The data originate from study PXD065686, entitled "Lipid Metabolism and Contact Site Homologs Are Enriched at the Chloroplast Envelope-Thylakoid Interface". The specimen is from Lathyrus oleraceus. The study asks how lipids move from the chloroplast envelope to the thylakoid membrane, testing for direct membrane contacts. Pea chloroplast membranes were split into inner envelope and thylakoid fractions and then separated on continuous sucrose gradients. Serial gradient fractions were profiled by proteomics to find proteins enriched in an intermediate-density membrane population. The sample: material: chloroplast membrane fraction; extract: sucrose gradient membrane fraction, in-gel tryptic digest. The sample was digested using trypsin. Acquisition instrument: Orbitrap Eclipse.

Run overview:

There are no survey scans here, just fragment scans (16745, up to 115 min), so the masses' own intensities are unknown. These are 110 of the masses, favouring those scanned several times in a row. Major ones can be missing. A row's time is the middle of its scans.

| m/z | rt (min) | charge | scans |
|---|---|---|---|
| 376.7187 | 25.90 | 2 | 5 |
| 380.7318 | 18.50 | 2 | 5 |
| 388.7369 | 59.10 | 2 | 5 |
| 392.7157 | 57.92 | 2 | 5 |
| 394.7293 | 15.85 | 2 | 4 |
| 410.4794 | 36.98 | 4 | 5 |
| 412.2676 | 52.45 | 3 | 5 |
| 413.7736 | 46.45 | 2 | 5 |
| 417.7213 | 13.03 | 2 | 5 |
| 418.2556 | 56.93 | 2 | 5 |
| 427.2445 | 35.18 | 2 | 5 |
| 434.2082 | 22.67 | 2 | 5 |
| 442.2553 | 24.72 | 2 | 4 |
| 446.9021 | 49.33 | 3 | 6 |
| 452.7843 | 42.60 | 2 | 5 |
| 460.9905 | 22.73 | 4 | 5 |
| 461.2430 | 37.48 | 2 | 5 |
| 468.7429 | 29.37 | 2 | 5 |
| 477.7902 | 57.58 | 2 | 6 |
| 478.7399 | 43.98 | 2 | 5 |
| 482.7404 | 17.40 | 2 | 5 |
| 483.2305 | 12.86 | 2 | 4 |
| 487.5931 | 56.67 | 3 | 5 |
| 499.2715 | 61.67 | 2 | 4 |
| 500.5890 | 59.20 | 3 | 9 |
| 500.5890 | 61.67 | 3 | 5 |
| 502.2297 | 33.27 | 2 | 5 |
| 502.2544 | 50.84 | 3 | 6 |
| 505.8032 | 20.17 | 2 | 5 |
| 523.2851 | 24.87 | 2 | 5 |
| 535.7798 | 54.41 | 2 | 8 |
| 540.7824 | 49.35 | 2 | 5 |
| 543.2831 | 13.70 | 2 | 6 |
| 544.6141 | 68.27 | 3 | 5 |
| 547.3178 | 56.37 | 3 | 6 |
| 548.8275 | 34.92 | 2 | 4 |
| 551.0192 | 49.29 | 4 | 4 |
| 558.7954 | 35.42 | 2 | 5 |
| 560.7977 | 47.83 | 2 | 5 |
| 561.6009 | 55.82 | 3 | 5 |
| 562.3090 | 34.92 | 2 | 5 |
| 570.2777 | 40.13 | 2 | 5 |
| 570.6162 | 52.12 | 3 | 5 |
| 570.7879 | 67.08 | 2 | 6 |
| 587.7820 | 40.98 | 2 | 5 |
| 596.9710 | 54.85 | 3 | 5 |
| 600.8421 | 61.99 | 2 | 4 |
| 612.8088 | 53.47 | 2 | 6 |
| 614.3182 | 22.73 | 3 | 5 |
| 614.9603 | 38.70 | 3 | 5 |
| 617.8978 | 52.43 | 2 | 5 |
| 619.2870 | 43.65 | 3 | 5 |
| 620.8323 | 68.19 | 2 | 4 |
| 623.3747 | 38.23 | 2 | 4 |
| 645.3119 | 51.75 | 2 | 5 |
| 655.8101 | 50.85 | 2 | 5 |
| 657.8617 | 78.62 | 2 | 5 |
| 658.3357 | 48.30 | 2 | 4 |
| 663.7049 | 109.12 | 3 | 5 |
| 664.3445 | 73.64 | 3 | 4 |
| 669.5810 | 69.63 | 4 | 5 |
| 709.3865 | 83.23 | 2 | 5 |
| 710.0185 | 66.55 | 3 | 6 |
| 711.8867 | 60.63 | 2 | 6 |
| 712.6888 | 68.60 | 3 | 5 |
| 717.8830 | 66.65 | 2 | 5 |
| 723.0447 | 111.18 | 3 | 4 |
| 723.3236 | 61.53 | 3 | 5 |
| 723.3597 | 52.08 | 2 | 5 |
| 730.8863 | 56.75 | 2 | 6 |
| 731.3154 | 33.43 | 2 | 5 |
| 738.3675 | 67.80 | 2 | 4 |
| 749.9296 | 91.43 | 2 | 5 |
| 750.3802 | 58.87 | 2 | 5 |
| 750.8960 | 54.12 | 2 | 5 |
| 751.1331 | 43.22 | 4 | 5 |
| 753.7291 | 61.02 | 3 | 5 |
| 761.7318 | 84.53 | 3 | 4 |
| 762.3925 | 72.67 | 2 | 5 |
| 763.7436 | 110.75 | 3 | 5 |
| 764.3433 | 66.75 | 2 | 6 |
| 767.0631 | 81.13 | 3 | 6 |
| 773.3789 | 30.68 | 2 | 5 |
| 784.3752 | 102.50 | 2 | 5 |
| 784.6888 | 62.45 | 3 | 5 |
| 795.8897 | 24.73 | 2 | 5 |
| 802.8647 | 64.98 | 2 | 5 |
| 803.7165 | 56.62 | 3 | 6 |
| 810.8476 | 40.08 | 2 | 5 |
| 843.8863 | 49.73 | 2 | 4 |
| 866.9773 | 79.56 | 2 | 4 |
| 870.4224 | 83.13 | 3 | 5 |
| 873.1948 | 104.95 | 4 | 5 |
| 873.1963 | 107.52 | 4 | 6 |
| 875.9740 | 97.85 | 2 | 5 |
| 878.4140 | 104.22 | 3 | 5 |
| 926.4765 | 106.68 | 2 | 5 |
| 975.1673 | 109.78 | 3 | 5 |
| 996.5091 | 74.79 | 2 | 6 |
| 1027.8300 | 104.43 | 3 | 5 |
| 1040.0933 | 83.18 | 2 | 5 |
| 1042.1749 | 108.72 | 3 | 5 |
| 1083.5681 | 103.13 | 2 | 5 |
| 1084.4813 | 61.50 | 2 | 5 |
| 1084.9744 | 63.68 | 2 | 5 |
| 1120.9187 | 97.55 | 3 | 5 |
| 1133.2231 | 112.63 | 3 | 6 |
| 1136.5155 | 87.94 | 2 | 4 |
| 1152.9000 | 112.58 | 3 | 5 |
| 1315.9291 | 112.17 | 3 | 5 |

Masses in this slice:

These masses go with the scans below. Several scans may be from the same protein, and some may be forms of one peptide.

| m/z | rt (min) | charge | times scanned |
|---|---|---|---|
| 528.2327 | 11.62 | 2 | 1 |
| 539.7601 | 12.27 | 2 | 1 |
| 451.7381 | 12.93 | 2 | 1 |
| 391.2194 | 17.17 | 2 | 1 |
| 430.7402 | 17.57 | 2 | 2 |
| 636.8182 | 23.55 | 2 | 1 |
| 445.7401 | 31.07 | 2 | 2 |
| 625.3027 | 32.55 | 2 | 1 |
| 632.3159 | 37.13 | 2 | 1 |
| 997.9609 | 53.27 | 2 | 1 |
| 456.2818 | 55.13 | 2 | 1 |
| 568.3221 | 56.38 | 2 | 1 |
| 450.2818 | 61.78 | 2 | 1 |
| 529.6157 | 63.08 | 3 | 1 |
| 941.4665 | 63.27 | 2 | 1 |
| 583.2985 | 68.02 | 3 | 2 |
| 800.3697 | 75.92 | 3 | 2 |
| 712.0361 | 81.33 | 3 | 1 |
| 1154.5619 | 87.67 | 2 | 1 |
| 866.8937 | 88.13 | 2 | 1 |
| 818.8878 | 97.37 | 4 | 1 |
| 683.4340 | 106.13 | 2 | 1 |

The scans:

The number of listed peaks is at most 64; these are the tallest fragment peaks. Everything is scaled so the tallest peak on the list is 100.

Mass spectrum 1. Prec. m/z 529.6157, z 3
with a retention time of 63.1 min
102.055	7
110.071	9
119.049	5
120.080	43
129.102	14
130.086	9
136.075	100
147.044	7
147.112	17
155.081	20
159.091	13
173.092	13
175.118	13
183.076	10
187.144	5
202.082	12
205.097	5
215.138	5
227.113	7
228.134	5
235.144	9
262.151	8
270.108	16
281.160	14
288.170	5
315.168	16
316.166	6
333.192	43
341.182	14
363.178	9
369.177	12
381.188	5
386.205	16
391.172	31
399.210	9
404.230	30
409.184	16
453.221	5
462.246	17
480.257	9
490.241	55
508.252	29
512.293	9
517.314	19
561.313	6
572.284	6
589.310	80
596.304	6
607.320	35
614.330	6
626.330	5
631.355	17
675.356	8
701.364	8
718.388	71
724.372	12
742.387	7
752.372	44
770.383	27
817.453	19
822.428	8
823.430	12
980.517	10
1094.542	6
Fragment ions: 102.055 -> a1; 110.071 -> immonium H; 129.102 -> y1-18; 130.086 -> y1-17; 136.075 -> immonium Y; 147.112 -> y1; 159.091 -> immonium W; 173.092 -> a2; 183.076 -> b2-18; 202.082 -> int. SN; 205.097 -> b4^2; 228.134 -> int. NL; 315.168 -> int. SNL; 316.166 -> y2-17; 333.192 -> y2; 381.188 -> a4; 386.205 -> int. SNLA; 391.172 -> b4-18; 404.230 -> y3; 409.184 -> b4; 480.257 -> a5; 490.241 -> b5-18; 508.252 -> b5; 517.314 -> y4; 589.310 -> b6-18; 607.320 -> b6; 614.330 -> y5-17; 631.355 -> y5; 701.364 -> y6-17; 718.388 -> y6; 742.387 -> a7; 752.372 -> b7-18; 770.383 -> b7; 817.453 -> y7; 980.517 -> y8
First choice: EAAHVVYVSNLAWK (near certain, 99%)
From: RRM domain-containing protein (KIW84_023984, A0A9D4YED9)

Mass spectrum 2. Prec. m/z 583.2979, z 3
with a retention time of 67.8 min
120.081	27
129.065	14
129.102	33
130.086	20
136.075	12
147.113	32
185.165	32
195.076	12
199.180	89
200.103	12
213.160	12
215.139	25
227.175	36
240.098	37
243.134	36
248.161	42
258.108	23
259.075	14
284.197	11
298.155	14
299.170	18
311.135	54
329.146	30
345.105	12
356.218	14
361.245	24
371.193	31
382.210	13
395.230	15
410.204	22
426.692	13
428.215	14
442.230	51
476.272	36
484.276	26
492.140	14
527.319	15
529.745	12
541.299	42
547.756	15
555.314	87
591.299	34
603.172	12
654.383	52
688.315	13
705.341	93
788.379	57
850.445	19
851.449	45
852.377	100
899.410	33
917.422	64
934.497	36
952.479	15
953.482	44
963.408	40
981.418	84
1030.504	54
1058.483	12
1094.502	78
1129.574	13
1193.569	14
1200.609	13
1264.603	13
Fragment ions: 129.102 -> y1-18; 130.086 -> y1-17; 147.113 -> y1; 185.165 -> int. VL-28; 199.180 -> a2; 200.103 -> int. QA; 213.160 -> int. VL; 215.139 -> int. LT; 227.175 -> b2; 240.098 -> int. EQ-18; 243.134 -> int. LE; 248.161 -> y2; 258.108 -> int. EQ; 284.197 -> int. AVL; 299.170 -> int. QAV; 311.135 -> int. EQA-18; 329.146 -> int. EQA; 345.105 -> int. NDD; 356.218 -> b3; 361.245 -> y3; 371.193 -> int. LEQ; 426.692 -> y7^2; 428.215 -> int. EQAV; 442.230 -> int. LEQA; 476.272 -> y4; 484.276 -> b4; 492.140 -> int. M[+15.9949]NDD; 527.319 -> a5; 547.756 -> y9^2; 555.314 -> b5; 591.299 -> y5; 654.383 -> b6; 688.315 -> y6-17; 705.341 -> y6; 788.379 -> y7-64; 852.377 -> y7; 917.422 -> y8-64; 963.408 -> y8-18; 981.418 -> y8; 1030.504 -> y9-64; 1094.502 -> y9; 1129.574 -> y10-64; 1193.569 -> y10; 1200.609 -> y11-64; 1264.603 -> y11
First choice: ILEQAVLEM[+15.9949]NDDLTK (near certain, 99%)
From: Membrane-associated protein VIPP1, chloroplastic (VIPP1, Q03943)

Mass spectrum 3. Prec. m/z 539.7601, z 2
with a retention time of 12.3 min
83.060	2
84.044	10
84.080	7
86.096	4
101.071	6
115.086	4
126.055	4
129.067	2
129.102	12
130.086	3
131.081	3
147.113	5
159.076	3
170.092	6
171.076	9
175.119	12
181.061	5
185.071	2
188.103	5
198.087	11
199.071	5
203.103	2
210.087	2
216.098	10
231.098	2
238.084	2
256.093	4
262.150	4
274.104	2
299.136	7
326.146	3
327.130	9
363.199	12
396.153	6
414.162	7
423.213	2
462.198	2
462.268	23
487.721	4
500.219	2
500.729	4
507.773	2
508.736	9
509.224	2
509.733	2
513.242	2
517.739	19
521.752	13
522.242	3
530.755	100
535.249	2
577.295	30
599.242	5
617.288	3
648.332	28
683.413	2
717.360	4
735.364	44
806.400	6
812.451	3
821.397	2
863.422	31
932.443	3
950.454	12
Fragment ions: 84.044 -> immonium Q-17; 101.071 -> a1; 129.067 -> int. GA; 131.081 -> int. AS-28; 159.076 -> int. AS; 175.119 -> y1; 188.103 -> a2; 198.087 -> b2-18; 199.071 -> b2-17; 216.098 -> b2; 256.093 -> b3-17; 262.150 -> y2; 274.104 -> int. SAD; 326.146 -> b4-18; 327.130 -> b4-17; 363.199 -> y3; 414.162 -> b5-17; 423.213 -> y9-18^2; 462.268 -> y4; 530.755 -> parent-18^2; 577.295 -> y5; 599.242 -> b7-18; 648.332 -> y6; 717.360 -> y7-18; 735.364 -> y7; 806.400 -> y8; 863.422 -> y9; 932.443 -> y10-18; 950.454 -> y10
First choice: QSGASADVTSR (near certain, 99%)
From: Transmembrane protein (KIW84_034580, A0A9D5B4J9)

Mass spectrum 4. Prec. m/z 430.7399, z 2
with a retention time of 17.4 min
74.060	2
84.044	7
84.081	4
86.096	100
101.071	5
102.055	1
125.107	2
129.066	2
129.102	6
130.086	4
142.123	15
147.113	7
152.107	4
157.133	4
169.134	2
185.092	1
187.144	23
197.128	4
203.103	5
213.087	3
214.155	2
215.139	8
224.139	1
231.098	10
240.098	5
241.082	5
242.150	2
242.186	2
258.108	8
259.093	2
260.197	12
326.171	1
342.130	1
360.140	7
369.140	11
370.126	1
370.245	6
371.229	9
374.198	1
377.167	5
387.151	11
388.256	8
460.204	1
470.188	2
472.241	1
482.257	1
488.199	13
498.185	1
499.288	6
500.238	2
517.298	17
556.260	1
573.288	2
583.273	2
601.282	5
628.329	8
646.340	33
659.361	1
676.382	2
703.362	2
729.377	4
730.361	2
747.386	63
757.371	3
Fragment ions: 74.060 -> immonium T; 84.044 -> immonium E-18; 84.081 -> immonium K-17; 86.096 -> immonium L/I; 101.071 -> immonium Q; 102.055 -> immonium E; 129.102 -> y1-18; 130.086 -> y1-17; 147.113 -> y1; 187.144 -> a2; 197.128 -> b2-18; 203.103 -> int. TE-28; 213.087 -> int. TE-18; 214.155 -> int. QL-28; 215.139 -> b2; 231.098 -> int. TE; 240.098 -> int. EQ-18; 241.082 -> int. EE-18; 242.150 -> int. QL; 242.186 -> y2-18; 258.108 -> int. EQ; 259.093 -> int. EE; 260.197 -> y2; 326.171 -> b3-18; 342.130 -> int. TEE-18; 360.140 -> int. TEE; 369.140 -> int. EEQ-18; 370.245 -> y3-18; 371.229 -> y3-17; 374.198 -> y6^2; 387.151 -> int. EEQ; 388.256 -> y3; 488.199 -> int. TEEQ; 499.288 -> y4-18; 500.238 -> int. EEQL; 517.298 -> y4; 573.288 -> a5; 583.273 -> b5-18; 601.282 -> b5; 628.329 -> y5-18; 646.340 -> y5; 729.377 -> y6-18; 730.361 -> y6-17; 747.386 -> y6
First choice: ITEEQLK (near certain, 99%)
From: Sec-independent protein translocase protein TATB, chloroplastic (TATB, Q94G16)

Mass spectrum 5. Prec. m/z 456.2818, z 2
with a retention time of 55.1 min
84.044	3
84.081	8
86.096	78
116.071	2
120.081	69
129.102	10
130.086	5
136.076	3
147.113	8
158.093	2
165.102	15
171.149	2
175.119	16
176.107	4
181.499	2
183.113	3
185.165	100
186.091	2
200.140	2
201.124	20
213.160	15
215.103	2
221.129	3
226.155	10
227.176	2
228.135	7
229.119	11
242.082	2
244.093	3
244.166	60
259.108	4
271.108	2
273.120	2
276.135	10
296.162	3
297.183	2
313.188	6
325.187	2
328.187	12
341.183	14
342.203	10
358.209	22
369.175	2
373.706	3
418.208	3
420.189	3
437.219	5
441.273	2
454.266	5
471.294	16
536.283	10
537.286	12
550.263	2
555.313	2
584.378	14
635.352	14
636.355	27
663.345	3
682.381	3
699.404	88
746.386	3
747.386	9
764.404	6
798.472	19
Fragment ions: 84.081 -> immonium K-17; 86.096 -> immonium L/I; 129.102 -> y1-18; 130.086 -> y1-17; 147.113 -> y1; 185.165 -> a2; 200.140 -> int. LN-28; 201.124 -> int. DI-28; 213.160 -> b2; 215.103 -> int. VD; 226.155 -> y2-18; 227.176 -> int. IL; 228.135 -> int. LN; 229.119 -> int. DI; 244.166 -> y2; 325.187 -> int. LNP; 328.187 -> b3; 341.183 -> y3-17; 342.203 -> int. DIL; 358.209 -> y3; 441.273 -> b4; 454.266 -> y4-17; 471.294 -> y4; 584.378 -> y5; 682.381 -> y6-17; 699.404 -> y6; 798.472 -> y7
First choice: LVDILNPK (near certain, 99%)
From: Phospho-2-dehydro-3-deoxyheptonate aldolase (KIW84_015708, A0A9D5BRX0)

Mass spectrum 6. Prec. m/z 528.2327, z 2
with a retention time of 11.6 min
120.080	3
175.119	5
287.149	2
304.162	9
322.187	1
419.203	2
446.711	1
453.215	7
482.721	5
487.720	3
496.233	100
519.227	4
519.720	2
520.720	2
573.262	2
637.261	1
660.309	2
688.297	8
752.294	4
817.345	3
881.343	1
Fragment ions: 120.080 -> immonium F; 175.119 -> y1; 287.149 -> b2-17; 304.162 -> y2; 419.203 -> b3; 496.233 -> parent-64^2; 519.227 -> parent-18^2; 519.720 -> parent-17^2; 573.262 -> y5-64; 637.261 -> y5; 752.294 -> b6; 817.345 -> b7-64; 881.343 -> b7
First choice: FRDGM[+15.9949]EER (very likely, 90%)
From: Small ribosomal subunit protein uS5c (KIW84_072995, A0A9D4ZVY5)

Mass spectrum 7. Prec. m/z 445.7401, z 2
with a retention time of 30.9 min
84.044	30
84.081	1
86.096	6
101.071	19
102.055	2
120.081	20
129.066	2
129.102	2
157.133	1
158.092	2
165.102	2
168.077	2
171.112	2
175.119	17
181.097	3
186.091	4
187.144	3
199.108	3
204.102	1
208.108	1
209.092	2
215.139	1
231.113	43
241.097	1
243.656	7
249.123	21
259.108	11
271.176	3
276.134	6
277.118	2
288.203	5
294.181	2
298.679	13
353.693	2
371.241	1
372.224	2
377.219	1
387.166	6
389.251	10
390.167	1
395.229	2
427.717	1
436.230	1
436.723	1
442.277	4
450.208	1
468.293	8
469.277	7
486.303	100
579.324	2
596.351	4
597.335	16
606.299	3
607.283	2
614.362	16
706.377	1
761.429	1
Fragment ions: 84.044 -> immonium E-18; 86.096 -> immonium L/I; 101.071 -> immonium Q; 102.055 -> a1; 120.081 -> immonium F; 158.092 -> y1-17; 171.112 -> int. PT-28; 175.119 -> y1; 181.097 -> int. PT-18; 187.144 -> int. TI-28; 199.108 -> int. PT; 215.139 -> int. TI; 243.656 -> y4^2; 249.123 -> a2; 259.108 -> b2-18; 271.176 -> y2-17; 276.134 -> int. FQ; 277.118 -> b2; 288.203 -> y2; 298.679 -> y5-18^2; 371.241 -> y3-18; 372.224 -> y3-17; 387.166 -> b3-18; 389.251 -> y3; 468.293 -> y4-18; 469.277 -> y4-17; 486.303 -> y4; 596.351 -> y5-18; 597.335 -> y5-17; 614.362 -> y5; 761.429 -> y6
First choice: EFQPTIR (near certain, 99%)
From: Sec-independent protein translocase protein TATB, chloroplastic (TATB, Q94G16)

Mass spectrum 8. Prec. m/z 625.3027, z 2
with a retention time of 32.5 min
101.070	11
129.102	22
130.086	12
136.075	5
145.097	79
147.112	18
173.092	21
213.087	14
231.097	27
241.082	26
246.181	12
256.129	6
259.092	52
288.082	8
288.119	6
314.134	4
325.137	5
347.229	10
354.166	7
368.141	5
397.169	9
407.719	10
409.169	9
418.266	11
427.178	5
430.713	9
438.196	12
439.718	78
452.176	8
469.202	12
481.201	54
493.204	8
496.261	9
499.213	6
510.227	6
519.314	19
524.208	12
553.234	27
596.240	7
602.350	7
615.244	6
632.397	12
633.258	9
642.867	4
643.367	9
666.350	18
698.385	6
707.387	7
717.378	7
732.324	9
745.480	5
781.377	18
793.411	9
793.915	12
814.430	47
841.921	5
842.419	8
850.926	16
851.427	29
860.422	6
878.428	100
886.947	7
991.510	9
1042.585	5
Fragment ions: 129.102 -> y1-18; 130.086 -> y1-17; 145.097 -> int. TA-28; 147.112 -> y1; 173.092 -> int. TA; 213.087 -> int. PD; 231.097 -> a2; 241.082 -> b2-18; 246.181 -> y2; 259.092 -> b2; 314.134 -> int. PDT; 354.166 -> b3-18; 407.719 -> y8-64^2; 418.266 -> y4; 430.713 -> y8-18^2; 439.718 -> y8^2; 496.261 -> y9^2; 602.350 -> y6-64; 633.258 -> int. PDTM[+15.9949]TA; 666.350 -> y6; 717.378 -> y7-64; 781.377 -> y7; 814.430 -> y8-64; 860.422 -> y8-18; 878.428 -> y8; 991.510 -> y9
First choice: EELPDTM[+15.9949]TAVK (near certain, 98%)
From: Transmembrane protein (KIW84_052098, A0A9D4WQU3)

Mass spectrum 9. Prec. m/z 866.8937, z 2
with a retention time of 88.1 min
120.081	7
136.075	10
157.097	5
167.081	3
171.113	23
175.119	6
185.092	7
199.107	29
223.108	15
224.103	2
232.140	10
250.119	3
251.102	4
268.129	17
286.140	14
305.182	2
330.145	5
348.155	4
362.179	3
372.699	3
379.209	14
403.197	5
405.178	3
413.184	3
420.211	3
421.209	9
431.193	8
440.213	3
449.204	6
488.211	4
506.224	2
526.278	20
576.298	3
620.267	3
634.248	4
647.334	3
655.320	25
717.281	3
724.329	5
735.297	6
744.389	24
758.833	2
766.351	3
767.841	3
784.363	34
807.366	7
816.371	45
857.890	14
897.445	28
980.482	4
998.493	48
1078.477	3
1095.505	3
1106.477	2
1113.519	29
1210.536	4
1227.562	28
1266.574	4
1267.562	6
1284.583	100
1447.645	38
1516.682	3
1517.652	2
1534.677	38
Fragment ions: 120.081 -> immonium F; 136.075 -> immonium Y; 157.097 -> int. PS-28; 167.081 -> int. PS-18; 171.113 -> a2; 175.119 -> y1; 185.092 -> int. PS; 199.107 -> b2; 223.108 -> int. SY-28; 232.140 -> y2; 251.102 -> int. SY; 268.129 -> b3-18; 286.140 -> b3; 330.145 -> int. PSY-18; 348.155 -> int. PSY; 362.179 -> y3-17; 379.209 -> y3; 405.178 -> int. PSYG; 421.209 -> a4; 431.193 -> b4-18; 449.204 -> b4; 488.211 -> b5-18; 506.224 -> b5; 526.278 -> y4; 620.267 -> b6; 634.248 -> int. PSYGND; 655.320 -> y5; 717.281 -> b7-18; 724.329 -> y12^2; 735.297 -> b7; 758.833 -> y13-18^2; 766.351 -> y6-18; 767.841 -> y13^2; 784.363 -> y6; 807.366 -> y14-18^2; 816.371 -> y14^2; 857.890 -> parent-18^2; 897.445 -> y7; 980.482 -> y8-18; 998.493 -> y8; 1078.477 -> b10; 1095.505 -> y9-18; 1113.519 -> y9; 1210.536 -> y10-17; 1227.562 -> y10; 1266.574 -> y11-18; 1267.562 -> y11-17; 1284.583 -> y11; 1447.645 -> y12; 1516.682 -> y13-18; 1517.652 -> y13-17; 1534.677 -> y13
First choice: TPSYGNDTLEEFFGR (near certain, 99%)
From: Divinyl chlorophyllide a 8-vinyl-reductase, chloroplastic (KIW84_015046, A0A9D5H074)

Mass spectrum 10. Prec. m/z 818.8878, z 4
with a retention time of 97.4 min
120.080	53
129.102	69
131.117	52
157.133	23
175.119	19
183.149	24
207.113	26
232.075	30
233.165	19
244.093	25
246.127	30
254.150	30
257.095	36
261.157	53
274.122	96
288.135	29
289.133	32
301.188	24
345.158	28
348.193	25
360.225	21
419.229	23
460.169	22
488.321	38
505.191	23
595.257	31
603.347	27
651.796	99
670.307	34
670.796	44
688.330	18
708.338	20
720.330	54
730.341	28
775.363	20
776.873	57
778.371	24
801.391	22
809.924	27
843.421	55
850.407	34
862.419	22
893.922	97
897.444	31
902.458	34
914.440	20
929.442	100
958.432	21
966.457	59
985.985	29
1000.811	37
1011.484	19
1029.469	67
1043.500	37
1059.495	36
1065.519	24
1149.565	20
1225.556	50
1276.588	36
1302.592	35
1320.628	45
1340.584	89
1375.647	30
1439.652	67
Fragment ions: 120.080 -> immonium F; 129.102 -> y1-18; 232.075 -> int. C[+57.0215]A; 244.093 -> int. QD; 246.127 -> a2; 261.157 -> y2; 274.122 -> b2; 289.133 -> int. C[+57.0215]K; 345.158 -> b3; 348.193 -> int. SFI; 360.225 -> y3; 419.229 -> int. LASF; 460.169 -> int. SEQD; 488.321 -> y4; 505.191 -> b4; 603.347 -> y5; 651.796 -> b11^2; 670.307 -> int. PISEQD; 670.796 -> y11^2; 688.330 -> y12-64^2; 708.338 -> b12^2; 720.330 -> y12^2; 730.341 -> b6; 776.873 -> y13^2; 778.371 -> b14-18^2; 843.421 -> b7; 850.407 -> y14^2; 893.922 -> y15^2; 897.444 -> y16-64^2; 902.458 -> y8-64; 929.442 -> y16^2; 966.457 -> y8; 985.985 -> y17^2; 1043.500 -> y18^2; 1059.495 -> b9; 1065.519 -> y9; 1225.556 -> y10; 1276.588 -> y11-64; 1302.592 -> b11; 1320.628 -> y23^2; 1340.584 -> y11; 1375.647 -> y12-64; 1439.652 -> y12
First choice: LC[+57.0215]AC[+57.0215]KPISEQDLASFIVDC[+57.0215]VM[+15.9949]SEDKVNK (near certain, 99%)
From: Divinyl chlorophyllide a 8-vinyl-reductase, chloroplastic (KIW84_015046, A0A9D5H074)

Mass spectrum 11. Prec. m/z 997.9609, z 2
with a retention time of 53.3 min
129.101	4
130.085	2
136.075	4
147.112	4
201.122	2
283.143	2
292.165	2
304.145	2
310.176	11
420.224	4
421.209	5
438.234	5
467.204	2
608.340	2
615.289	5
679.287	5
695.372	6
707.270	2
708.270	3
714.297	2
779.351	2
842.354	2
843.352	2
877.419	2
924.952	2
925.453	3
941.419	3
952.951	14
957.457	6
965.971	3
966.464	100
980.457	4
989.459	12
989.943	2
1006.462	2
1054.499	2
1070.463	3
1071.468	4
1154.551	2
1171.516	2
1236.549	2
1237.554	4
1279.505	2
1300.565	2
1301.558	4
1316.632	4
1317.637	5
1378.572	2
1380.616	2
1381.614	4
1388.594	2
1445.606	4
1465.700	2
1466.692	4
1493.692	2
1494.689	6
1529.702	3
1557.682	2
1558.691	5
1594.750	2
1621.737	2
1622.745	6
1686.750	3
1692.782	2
Fragment ions: 129.101 -> y1-18; 130.085 -> y1-17; 136.075 -> immonium Y; 147.112 -> y1; 292.165 -> y2-18; 304.145 -> b2; 310.176 -> y2; 420.224 -> y3-18; 421.209 -> y3-17; 438.234 -> y3; 467.204 -> b3; 608.340 -> y5; 615.289 -> b5-64; 679.287 -> b5; 695.372 -> y6; 714.297 -> b12-17^2; 779.351 -> b13^2; 842.354 -> b6; 877.419 -> b7-64; 925.453 -> y8; 941.419 -> b7; 989.459 -> parent-17^2; 1006.462 -> b8-64; 1054.499 -> y9; 1070.463 -> b8; 1071.468 -> b8+i; 1171.516 -> b9; 1236.549 -> b10-64; 1300.565 -> b10; 1316.632 -> y11; 1317.637 -> y11+i; 1493.692 -> b13-64; 1529.702 -> a13; 1557.682 -> b13
First choice: M[+15.9949]RYPDYVETESGLQYK (near certain, 99%)
From: peptidylprolyl isomerase (KIW84_036278, A0A9D4Y465)

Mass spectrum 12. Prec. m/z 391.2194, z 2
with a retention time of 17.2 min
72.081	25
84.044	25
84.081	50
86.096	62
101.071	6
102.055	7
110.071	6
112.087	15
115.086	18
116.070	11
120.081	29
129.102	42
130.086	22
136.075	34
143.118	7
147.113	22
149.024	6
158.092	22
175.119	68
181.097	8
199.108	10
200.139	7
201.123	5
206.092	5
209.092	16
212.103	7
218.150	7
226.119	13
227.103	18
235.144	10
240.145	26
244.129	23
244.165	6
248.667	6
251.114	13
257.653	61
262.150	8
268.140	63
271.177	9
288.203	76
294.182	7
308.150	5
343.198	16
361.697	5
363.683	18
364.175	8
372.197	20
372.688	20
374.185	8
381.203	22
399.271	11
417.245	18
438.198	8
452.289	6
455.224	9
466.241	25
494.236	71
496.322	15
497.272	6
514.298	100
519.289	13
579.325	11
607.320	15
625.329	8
Fragment ions: 72.081 -> immonium V; 84.044 -> immonium E-18; 86.096 -> immonium L/I; 101.071 -> a2; 102.055 -> immonium E; 110.071 -> immonium H; 112.087 -> immonium R-17; 158.092 -> y1-17; 175.119 -> y1; 200.139 -> a3; 271.177 -> y2-17; 288.203 -> y2; 417.245 -> y3; 466.241 -> a5; 494.236 -> b5; 579.325 -> a6; 607.320 -> b6
First choice: GAVHEIR (likely, 65%)
From: Mitogen-activated protein kinase tyrosine protein phosphatase sdp1 (KIW84_062550, A0A9D5A5Q5), if the peptide is right

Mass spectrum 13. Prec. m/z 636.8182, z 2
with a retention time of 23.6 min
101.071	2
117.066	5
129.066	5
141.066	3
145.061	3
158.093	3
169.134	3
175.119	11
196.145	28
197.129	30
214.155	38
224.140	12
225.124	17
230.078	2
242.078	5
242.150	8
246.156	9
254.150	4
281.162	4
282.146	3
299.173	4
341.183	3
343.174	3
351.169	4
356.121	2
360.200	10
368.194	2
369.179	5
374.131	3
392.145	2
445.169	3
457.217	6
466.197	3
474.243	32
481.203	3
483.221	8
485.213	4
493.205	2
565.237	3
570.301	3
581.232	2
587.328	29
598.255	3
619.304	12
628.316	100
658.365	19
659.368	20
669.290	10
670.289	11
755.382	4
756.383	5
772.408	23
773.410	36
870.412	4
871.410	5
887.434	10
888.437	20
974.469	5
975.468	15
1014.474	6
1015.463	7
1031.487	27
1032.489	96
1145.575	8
Fragment ions: 101.071 -> a1; 117.066 -> int. GS-28; 145.061 -> int. GS; 158.093 -> y1-17; 175.119 -> y1; 214.155 -> a2; 224.140 -> b2-18; 225.124 -> b2-17; 230.078 -> int. DN; 242.150 -> b2; 246.156 -> y2; 281.162 -> b3-18; 282.146 -> b3-17; 299.173 -> b3; 343.174 -> y3-17; 360.200 -> y3; 368.194 -> b4-18; 369.179 -> b4-17; 374.131 -> int. GSDN; 457.217 -> y4-17; 474.243 -> y4; 483.221 -> b5-18; 570.301 -> y5-17; 587.328 -> y5; 658.365 -> y6; 669.290 -> b7-17; 755.382 -> y7-17; 772.408 -> y7; 870.412 -> y8-17; 887.434 -> y8; 974.469 -> y9; 1031.487 -> y10
First choice: QLGSDNALNNAR (near certain, 99%)
From: Small ribosomal subunit protein uS5c (KIW84_072995, A0A9D4ZVY5)

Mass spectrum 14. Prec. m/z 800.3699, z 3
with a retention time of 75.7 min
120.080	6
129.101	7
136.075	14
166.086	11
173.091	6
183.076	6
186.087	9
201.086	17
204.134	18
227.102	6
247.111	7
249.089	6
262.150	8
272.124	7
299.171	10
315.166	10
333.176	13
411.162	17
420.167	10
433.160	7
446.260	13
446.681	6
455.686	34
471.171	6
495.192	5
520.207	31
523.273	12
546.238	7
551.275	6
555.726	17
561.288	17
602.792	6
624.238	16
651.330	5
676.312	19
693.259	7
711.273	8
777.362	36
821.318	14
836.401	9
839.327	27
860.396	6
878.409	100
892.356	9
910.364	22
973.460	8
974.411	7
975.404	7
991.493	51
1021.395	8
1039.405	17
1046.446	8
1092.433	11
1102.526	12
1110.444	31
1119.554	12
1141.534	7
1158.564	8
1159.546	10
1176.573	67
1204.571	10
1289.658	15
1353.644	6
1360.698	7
Fragment ions: 129.101 -> y1-18; 173.091 -> int. AE-28; 183.076 -> int. AE-18; 186.087 -> int. GQ; 201.086 -> int. AE; 204.134 -> y2; 247.111 -> b2; 249.089 -> int. M[+15.9949]T; 272.124 -> int. AEA; 299.171 -> int. LGQ; 315.166 -> y3-18; 333.176 -> y3; 446.260 -> y4; 495.192 -> b4; 551.275 -> y10-18^2; 561.288 -> y5; 624.238 -> b5; 676.312 -> y6; 693.259 -> b6-18; 711.273 -> b6; 777.362 -> y7; 821.318 -> b7-18; 836.401 -> y16-17^2; 839.327 -> b7; 860.396 -> y8-18; 878.409 -> y8; 892.356 -> b8-18; 910.364 -> b8; 975.404 -> b9-64; 991.493 -> y9; 1021.395 -> b9-18; 1039.405 -> b9; 1046.446 -> b10-64; 1092.433 -> b10-18; 1102.526 -> y10-17; 1110.444 -> b10; 1119.554 -> y10; 1158.564 -> y11-18; 1159.546 -> y11-17; 1176.573 -> y11; 1289.658 -> y12; 1360.698 -> y13
First choice: VM[+15.9949]TM[+15.9949]ESQAEALGQLTTDDLEGK (near certain, 98%)
From: Membrane-associated protein VIPP1, chloroplastic (VIPP1, Q03943)

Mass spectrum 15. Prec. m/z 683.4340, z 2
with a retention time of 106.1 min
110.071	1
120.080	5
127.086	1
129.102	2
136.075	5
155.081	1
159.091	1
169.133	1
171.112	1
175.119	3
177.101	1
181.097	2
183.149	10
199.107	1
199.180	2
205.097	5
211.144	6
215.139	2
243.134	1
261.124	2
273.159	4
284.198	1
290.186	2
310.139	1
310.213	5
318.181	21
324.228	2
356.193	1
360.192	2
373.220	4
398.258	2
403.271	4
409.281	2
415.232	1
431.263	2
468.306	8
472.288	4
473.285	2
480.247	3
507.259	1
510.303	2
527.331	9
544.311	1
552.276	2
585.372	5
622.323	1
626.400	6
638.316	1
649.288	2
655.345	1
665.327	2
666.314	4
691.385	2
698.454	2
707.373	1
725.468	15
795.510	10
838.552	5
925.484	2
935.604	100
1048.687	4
Fragment ions: 120.080 -> immonium F; 171.112 -> int. GI; 175.119 -> y1; 177.101 -> a2; 183.149 -> int. IP-28; 205.097 -> b2; 211.144 -> int. IP; 284.198 -> int. GII; 290.186 -> a3; 310.213 -> int. PIV; 318.181 -> b3; 324.228 -> int. IIP; 403.271 -> a4; 409.281 -> int. PIVV; 431.263 -> b4; 468.306 -> y9^2; 510.303 -> b5-18; 527.331 -> y5; 626.400 -> y6; 725.468 -> y7; 838.552 -> y8; 935.604 -> y9; 1048.687 -> y10
First choice: FGIIPIVVPVGVR (near certain, 99%)
From: Uncharacterized protein (KIW84_073991, A0A9D4VRH8)
Likely interfering peptide: FPYVIAYAPTEPLLVPTR, 3+, precursor 683.05. Ions: 373.220 -> y3; 472.288 -> y4; 507.259 -> b4; 585.372 -> y5; 691.385 -> b6; 698.454 -> y6; 795.510 -> y7; 925.484 -> b8

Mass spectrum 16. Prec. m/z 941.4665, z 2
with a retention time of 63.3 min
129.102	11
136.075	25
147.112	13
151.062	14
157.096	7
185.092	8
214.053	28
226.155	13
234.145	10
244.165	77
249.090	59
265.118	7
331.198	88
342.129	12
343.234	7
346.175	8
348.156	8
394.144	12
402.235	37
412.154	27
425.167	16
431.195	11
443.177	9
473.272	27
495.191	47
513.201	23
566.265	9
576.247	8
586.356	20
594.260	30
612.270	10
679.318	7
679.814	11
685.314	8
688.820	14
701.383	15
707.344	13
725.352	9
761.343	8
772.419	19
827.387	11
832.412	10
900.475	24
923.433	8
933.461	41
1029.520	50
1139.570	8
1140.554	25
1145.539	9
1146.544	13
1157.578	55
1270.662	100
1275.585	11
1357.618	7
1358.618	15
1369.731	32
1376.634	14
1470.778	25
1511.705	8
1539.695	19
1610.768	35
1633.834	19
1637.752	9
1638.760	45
Fragment ions: 129.102 -> y1-18; 136.075 -> immonium Y; 147.112 -> y1; 185.092 -> b2-64; 234.145 -> y2; 249.090 -> b2; 265.118 -> int. YT; 331.198 -> y3; 348.156 -> b3-64; 394.144 -> b3-18; 402.235 -> y4; 412.154 -> b3; 473.272 -> y5; 495.191 -> b4-18; 513.201 -> b4; 586.356 -> y6; 594.260 -> b5-18; 612.270 -> b5; 701.383 -> y7; 707.344 -> b6-18; 725.352 -> b6; 772.419 -> y8; 900.475 -> y9; 1029.520 -> y10; 1139.570 -> y11-18; 1140.554 -> y11-17; 1157.578 -> y11; 1270.662 -> y12; 1369.731 -> y13; 1470.778 -> y14; 1633.834 -> y15
First choice: TM[+15.9949]YTVLQEQADIAAPSK (near certain, 99%)
From: Translocon at the outer membrane of chloroplasts 64 (TOC64, Q9MUK5)

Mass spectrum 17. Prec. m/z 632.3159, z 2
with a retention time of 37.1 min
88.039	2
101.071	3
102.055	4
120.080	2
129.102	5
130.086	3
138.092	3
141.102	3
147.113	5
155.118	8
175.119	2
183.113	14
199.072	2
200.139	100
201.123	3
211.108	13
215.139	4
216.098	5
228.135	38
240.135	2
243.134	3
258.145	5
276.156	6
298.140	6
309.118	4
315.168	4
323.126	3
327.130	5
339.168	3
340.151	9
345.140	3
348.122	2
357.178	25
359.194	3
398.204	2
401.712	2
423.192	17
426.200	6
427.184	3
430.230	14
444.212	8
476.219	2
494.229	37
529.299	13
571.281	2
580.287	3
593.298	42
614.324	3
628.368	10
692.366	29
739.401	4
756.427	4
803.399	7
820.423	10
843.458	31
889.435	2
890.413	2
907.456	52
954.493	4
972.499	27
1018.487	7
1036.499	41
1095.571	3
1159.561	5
Fragment ions: 101.071 -> immonium Q; 102.055 -> immonium E; 129.102 -> y1-18; 130.086 -> y1-17; 147.113 -> y1; 200.139 -> a2; 211.108 -> b2-17; 215.139 -> int. LE-28; 216.098 -> int. SQ; 228.135 -> b2; 243.134 -> int. LE; 258.145 -> y2-18; 276.156 -> y2; 315.168 -> int. SQV; 327.130 -> int. ESQ-18; 339.168 -> b3-18; 340.151 -> b3-17; 345.140 -> int. ESQ; 348.122 -> int. AM[+15.9949]E; 357.178 -> b3; 359.194 -> y3-64; 401.712 -> y7-18^2; 423.192 -> y3; 426.200 -> b4-18; 427.184 -> b4-17; 430.230 -> y4-64; 444.212 -> b4; 476.219 -> y4-18; 494.229 -> y4; 529.299 -> y5-64; 593.298 -> y5; 628.368 -> y6-64; 692.366 -> y6; 756.427 -> y7-64; 803.399 -> y7-17; 820.423 -> y7; 843.458 -> y8-64; 907.456 -> y8; 972.499 -> y9-64; 1018.487 -> y9-18; 1036.499 -> y9
First choice: NLESQVVAM[+15.9949]EK (near certain, 99%)
From: Uncharacterized protein (KIW84_064008, A0A9D4WBJ9)

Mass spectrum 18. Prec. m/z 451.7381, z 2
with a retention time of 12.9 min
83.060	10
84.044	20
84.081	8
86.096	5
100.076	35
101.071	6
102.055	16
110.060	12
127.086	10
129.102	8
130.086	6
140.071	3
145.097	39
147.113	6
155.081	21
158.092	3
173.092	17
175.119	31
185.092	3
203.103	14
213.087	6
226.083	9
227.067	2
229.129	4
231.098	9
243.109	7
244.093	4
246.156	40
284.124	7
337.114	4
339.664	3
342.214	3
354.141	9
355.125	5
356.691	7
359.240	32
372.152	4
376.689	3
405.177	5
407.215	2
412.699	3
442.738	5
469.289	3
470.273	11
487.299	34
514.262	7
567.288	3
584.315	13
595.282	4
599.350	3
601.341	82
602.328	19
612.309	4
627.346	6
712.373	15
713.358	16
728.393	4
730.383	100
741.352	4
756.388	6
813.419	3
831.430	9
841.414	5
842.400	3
Fragment ions: 84.044 -> immonium E-18; 86.096 -> immonium L/I; 101.071 -> immonium Q; 102.055 -> immonium E; 145.097 -> a2; 155.081 -> b2-18; 158.092 -> y1-17; 173.092 -> b2; 175.119 -> y1; 203.103 -> int. TE-28; 213.087 -> int. TE-18; 226.083 -> int. EN-18; 229.129 -> y2-17; 231.098 -> int. TE; 243.109 -> int. NQ; 244.093 -> int. EN; 246.156 -> y2; 284.124 -> b3-18; 342.214 -> y3-17; 354.141 -> int. ENQ-18; 356.691 -> y6-18^2; 359.240 -> y3; 372.152 -> int. ENQ; 407.215 -> y7-18^2; 442.738 -> parent-18^2; 469.289 -> y4-18; 470.273 -> y4-17; 487.299 -> y4; 584.315 -> y5-17; 601.341 -> y5; 712.373 -> y6-18; 713.358 -> y6-17; 730.383 -> y6; 813.419 -> y7-18; 831.430 -> y7
First choice: ATENQLAR (likely, 75%)

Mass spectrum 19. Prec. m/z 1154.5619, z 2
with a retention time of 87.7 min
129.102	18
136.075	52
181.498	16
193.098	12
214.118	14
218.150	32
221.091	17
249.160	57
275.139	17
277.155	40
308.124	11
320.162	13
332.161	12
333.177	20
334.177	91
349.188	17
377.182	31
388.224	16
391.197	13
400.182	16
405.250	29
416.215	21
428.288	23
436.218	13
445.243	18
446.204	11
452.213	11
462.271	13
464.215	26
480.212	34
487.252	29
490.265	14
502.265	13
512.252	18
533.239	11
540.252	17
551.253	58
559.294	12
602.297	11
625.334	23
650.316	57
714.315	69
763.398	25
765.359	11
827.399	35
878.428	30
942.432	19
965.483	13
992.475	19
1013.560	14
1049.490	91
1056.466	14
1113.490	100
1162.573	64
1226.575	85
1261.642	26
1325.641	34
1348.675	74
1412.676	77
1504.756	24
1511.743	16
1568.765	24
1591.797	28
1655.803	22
Fragment ions: 129.102 -> y1-18; 136.075 -> immonium Y; 193.098 -> int. YG-28; 214.118 -> int. GVG; 218.150 -> y2; 221.091 -> int. YG; 249.160 -> a2; 277.155 -> b2; 308.124 -> int. GYS; 320.162 -> int. YGV; 333.177 -> y3; 334.177 -> b3; 377.182 -> int. YGVG; 400.182 -> int. LGND; 416.215 -> y4-64; 462.271 -> a5; 480.212 -> y4; 487.252 -> y5-64; 490.265 -> b5; 533.239 -> y5-18; 551.253 -> y5; 650.316 -> y6-64; 714.315 -> y6; 763.398 -> y7-64; 827.399 -> y7; 878.428 -> y8-64; 942.432 -> y8; 965.483 -> b10-18; 992.475 -> y9-64; 1049.490 -> y10-64; 1056.466 -> y9; 1113.490 -> y10; 1162.573 -> y11-64; 1226.575 -> y11; 1261.642 -> y12-64; 1325.641 -> y12; 1348.675 -> y13-64; 1412.676 -> y13; 1504.756 -> y15-64; 1511.743 -> y14; 1568.765 -> y15; 1591.797 -> y16-64; 1655.803 -> y16
First choice: IYGVGYSGVSVLGNDIYAM[+15.9949]DAK (near certain, 99%)
From: Small ribosomal subunit protein uS5c (KIW84_072995, A0A9D4ZVY5)

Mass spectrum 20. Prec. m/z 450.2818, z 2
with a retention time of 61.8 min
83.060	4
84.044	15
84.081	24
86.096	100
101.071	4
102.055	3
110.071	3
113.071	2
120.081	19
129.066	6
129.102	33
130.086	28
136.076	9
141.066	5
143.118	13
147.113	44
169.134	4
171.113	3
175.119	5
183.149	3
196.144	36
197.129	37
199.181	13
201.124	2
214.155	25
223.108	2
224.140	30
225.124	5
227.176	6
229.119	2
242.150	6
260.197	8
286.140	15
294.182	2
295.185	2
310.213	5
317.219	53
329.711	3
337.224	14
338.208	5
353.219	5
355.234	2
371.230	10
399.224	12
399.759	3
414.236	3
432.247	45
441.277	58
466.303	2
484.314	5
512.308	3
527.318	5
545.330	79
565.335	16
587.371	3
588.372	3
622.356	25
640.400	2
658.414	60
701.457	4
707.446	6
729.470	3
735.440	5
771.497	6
Fragment ions: 84.044 -> immonium Q-17; 84.081 -> immonium K-17; 86.096 -> immonium L/I; 101.071 -> a1; 129.102 -> y1-18; 130.086 -> y1-17; 143.118 -> int. GL-28; 147.113 -> y1; 171.113 -> int. GL; 199.181 -> int. LI-28; 201.124 -> int. LD-28; 214.155 -> a2; 224.140 -> b2-18; 225.124 -> b2-17; 227.176 -> int. LI; 229.119 -> int. LD; 242.150 -> b2; 260.197 -> y2; 286.140 -> int. LDG; 317.219 -> y3; 329.711 -> y6^2; 337.224 -> b3-18; 338.208 -> b3-17; 355.234 -> b3; 399.224 -> int. ILDG; 414.236 -> y4-18; 432.247 -> y4; 441.277 -> parent-18^2; 527.318 -> y5-18; 545.330 -> y5; 565.335 -> b5-18; 622.356 -> b6-18; 640.400 -> y6-18; 658.414 -> y6; 735.440 -> b7-18; 771.497 -> y7
First choice: QLILDGLK (near certain, 99%)
From: Polyamine N-acetyltransferase 1 (KIW84_072501, A0A9D4VMG0)

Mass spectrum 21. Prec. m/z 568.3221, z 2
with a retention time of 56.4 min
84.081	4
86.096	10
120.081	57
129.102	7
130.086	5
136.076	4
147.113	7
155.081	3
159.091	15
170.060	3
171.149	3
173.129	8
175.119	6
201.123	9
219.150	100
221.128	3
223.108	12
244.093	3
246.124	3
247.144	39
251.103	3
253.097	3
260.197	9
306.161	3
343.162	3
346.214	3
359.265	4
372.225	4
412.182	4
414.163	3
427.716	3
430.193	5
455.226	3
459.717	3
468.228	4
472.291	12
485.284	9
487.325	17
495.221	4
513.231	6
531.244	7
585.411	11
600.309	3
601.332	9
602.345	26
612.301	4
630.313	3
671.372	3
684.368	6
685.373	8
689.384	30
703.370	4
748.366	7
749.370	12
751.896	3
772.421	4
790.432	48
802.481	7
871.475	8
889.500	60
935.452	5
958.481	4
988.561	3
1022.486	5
Fragment ions: no assignments
First choice: none found

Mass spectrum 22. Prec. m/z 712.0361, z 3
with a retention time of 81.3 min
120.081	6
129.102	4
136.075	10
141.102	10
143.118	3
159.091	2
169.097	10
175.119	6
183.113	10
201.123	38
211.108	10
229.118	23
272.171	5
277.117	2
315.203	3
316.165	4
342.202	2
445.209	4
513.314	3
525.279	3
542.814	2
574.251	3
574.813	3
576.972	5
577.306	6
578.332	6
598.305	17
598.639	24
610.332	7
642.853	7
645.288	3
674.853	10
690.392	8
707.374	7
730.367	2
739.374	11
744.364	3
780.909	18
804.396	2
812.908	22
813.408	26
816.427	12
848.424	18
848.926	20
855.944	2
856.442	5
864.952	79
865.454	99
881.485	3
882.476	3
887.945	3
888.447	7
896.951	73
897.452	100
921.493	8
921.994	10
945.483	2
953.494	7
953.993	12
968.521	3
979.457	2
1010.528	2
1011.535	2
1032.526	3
Fragment ions: 120.081 -> immonium F; 141.102 -> int. PA-28; 169.097 -> int. PA; 175.119 -> y1; 201.123 -> a2; 211.108 -> b2-18; 229.118 -> b2; 277.117 -> int. FE; 316.165 -> int. PAF; 342.202 -> b3; 445.209 -> int. PAFE; 525.279 -> y10^2; 542.814 -> y11-64^2; 574.251 -> int. PAFEE; 574.813 -> y11^2; 578.332 -> y12-64^2; 598.305 -> y17^3; 598.639 -> y17^3+i; 610.332 -> y12^2; 642.853 -> y13-64^2; 645.288 -> int. PAFEEA; 674.853 -> y13^2; 707.374 -> y14-64^2; 730.367 -> y14-18^2; 739.374 -> y14^2; 780.909 -> y15-64^2; 804.396 -> y15-17^2; 812.908 -> y15^2; 813.408 -> y15^2+i; 816.427 -> y16-64^2; 848.424 -> y16^2; 848.926 -> y16^2+i; 864.952 -> y17-64^2; 865.454 -> y17-64^2+i; 887.945 -> y17-18^2; 888.447 -> y17-17^2; 896.951 -> y17^2; 897.452 -> y17^2+i; 921.493 -> y18-64^2; 921.994 -> y18-64^2+i; 945.483 -> y9-17; 953.494 -> y18^2; 953.993 -> y18^2+i; 1032.526 -> y10-17
First choice: EVIPAFEEAVSGM[+15.9949]SLGGIRR (near certain, 99%)
From: peptidylprolyl isomerase (KIW84_036278, A0A9D4Y465)

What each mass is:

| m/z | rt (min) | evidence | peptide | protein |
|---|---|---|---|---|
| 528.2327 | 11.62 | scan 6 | FRDGM[+15.9949]EER | Small ribosomal subunit protein uS5c (A0A9D4ZVY5) |
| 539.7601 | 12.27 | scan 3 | QSGASADVTSR | Transmembrane protein (A0A9D5B4J9) |
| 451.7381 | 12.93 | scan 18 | ATENQLAR (uncertain) | - |
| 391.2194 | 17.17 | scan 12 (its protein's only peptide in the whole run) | GAVHEIR (uncertain) | Mitogen-activated protein kinase tyrosine protein phosphatase sdp1 (A0A9D5A5Q5), if the peptide is right (rests on one peptide) |
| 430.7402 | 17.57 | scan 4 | ITEEQLK | TATB |
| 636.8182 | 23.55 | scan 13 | QLGSDNALNNAR | Small ribosomal subunit protein uS5c (A0A9D4ZVY5) |
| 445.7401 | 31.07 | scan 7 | EFQPTIR | TATB |
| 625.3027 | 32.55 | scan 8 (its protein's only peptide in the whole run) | EELPDTM[+15.9949]TAVK | Transmembrane protein (A0A9D4WQU3) (rests on one peptide) |
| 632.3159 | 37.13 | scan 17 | NLESQVVAM[+15.9949]EK | Uncharacterized protein (A0A9D4WBJ9) |
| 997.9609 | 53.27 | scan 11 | M[+15.9949]RYPDYVETESGLQYK | peptidylprolyl isomerase (A0A9D4Y465) |
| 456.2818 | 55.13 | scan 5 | LVDILNPK | Phospho-2-dehydro-3-deoxyheptonate aldolase (A0A9D5BRX0) |
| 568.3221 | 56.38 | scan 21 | unlabelled | - |
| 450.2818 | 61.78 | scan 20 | QLILDGLK | Polyamine N-acetyltransferase 1 (A0A9D4VMG0) |
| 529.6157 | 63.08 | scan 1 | EAAHVVYVSNLAWK | RRM domain-containing protein (A0A9D4YED9) |
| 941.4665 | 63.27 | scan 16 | TM[+15.9949]YTVLQEQADIAAPSK | TOC64 |
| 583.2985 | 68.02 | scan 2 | ILEQAVLEM[+15.9949]NDDLTK | VIPP1 |
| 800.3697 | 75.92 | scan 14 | VM[+15.9949]TM[+15.9949]ESQAEALGQLTTDDLEGK | VIPP1 |
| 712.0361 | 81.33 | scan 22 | EVIPAFEEAVSGM[+15.9949]SLGGIRR | peptidylprolyl isomerase (A0A9D4Y465) |
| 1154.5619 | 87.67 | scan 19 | IYGVGYSGVSVLGNDIYAM[+15.9949]DAK | Small ribosomal subunit protein uS5c (A0A9D4ZVY5) |
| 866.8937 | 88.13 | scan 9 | TPSYGNDTLEEFFGR | Divinyl chlorophyllide a 8-vinyl-reductase, chloroplastic (A0A9D5H074) |
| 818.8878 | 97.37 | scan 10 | LC[+57.0215]AC[+57.0215]KPISEQDLASFIVDC[+57.0215]VM[+15.9949]SEDKVNK | Divinyl chlorophyllide a 8-vinyl-reductase, chloroplastic (A0A9D5H074) |
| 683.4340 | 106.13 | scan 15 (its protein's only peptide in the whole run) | FGIIPIVVPVGVR | Uncharacterized protein (A0A9D4VRH8) (rests on one peptide) |

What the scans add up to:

- Scans 2 and 14: 2 peptides of Membrane-associated protein VIPP1, chloroplastic (VIPP1, Q03943). These scans cover residues 88-102 and 235-256 of its 323 residues.
- Scans 4 and 7: 2 peptides of Sec-independent protein translocase protein TATB, chloroplastic (TATB, Q94G16). These scans cover residues 126-132 and 206-212 of its 261 residues.
- Scans 6, 13 and 19: 3 peptides of Small ribosomal subunit protein uS5c (KIW84_072995, A0A9D4ZVY5). These scans cover residues 116-137, 154-161 and 275-286 of its 314 residues.
- Scans 9 and 10: 2 peptides of Divinyl chlorophyllide a 8-vinyl-reductase, chloroplastic (KIW84_015046, A0A9D5H074). These scans cover residues 320-347 and 435-449 of its 477 residues.
- Scans 11 and 22: 2 peptides of peptidylprolyl isomerase (KIW84_036278, A0A9D4Y465). These scans cover residues 83-98 and 157-176 of its 232 residues.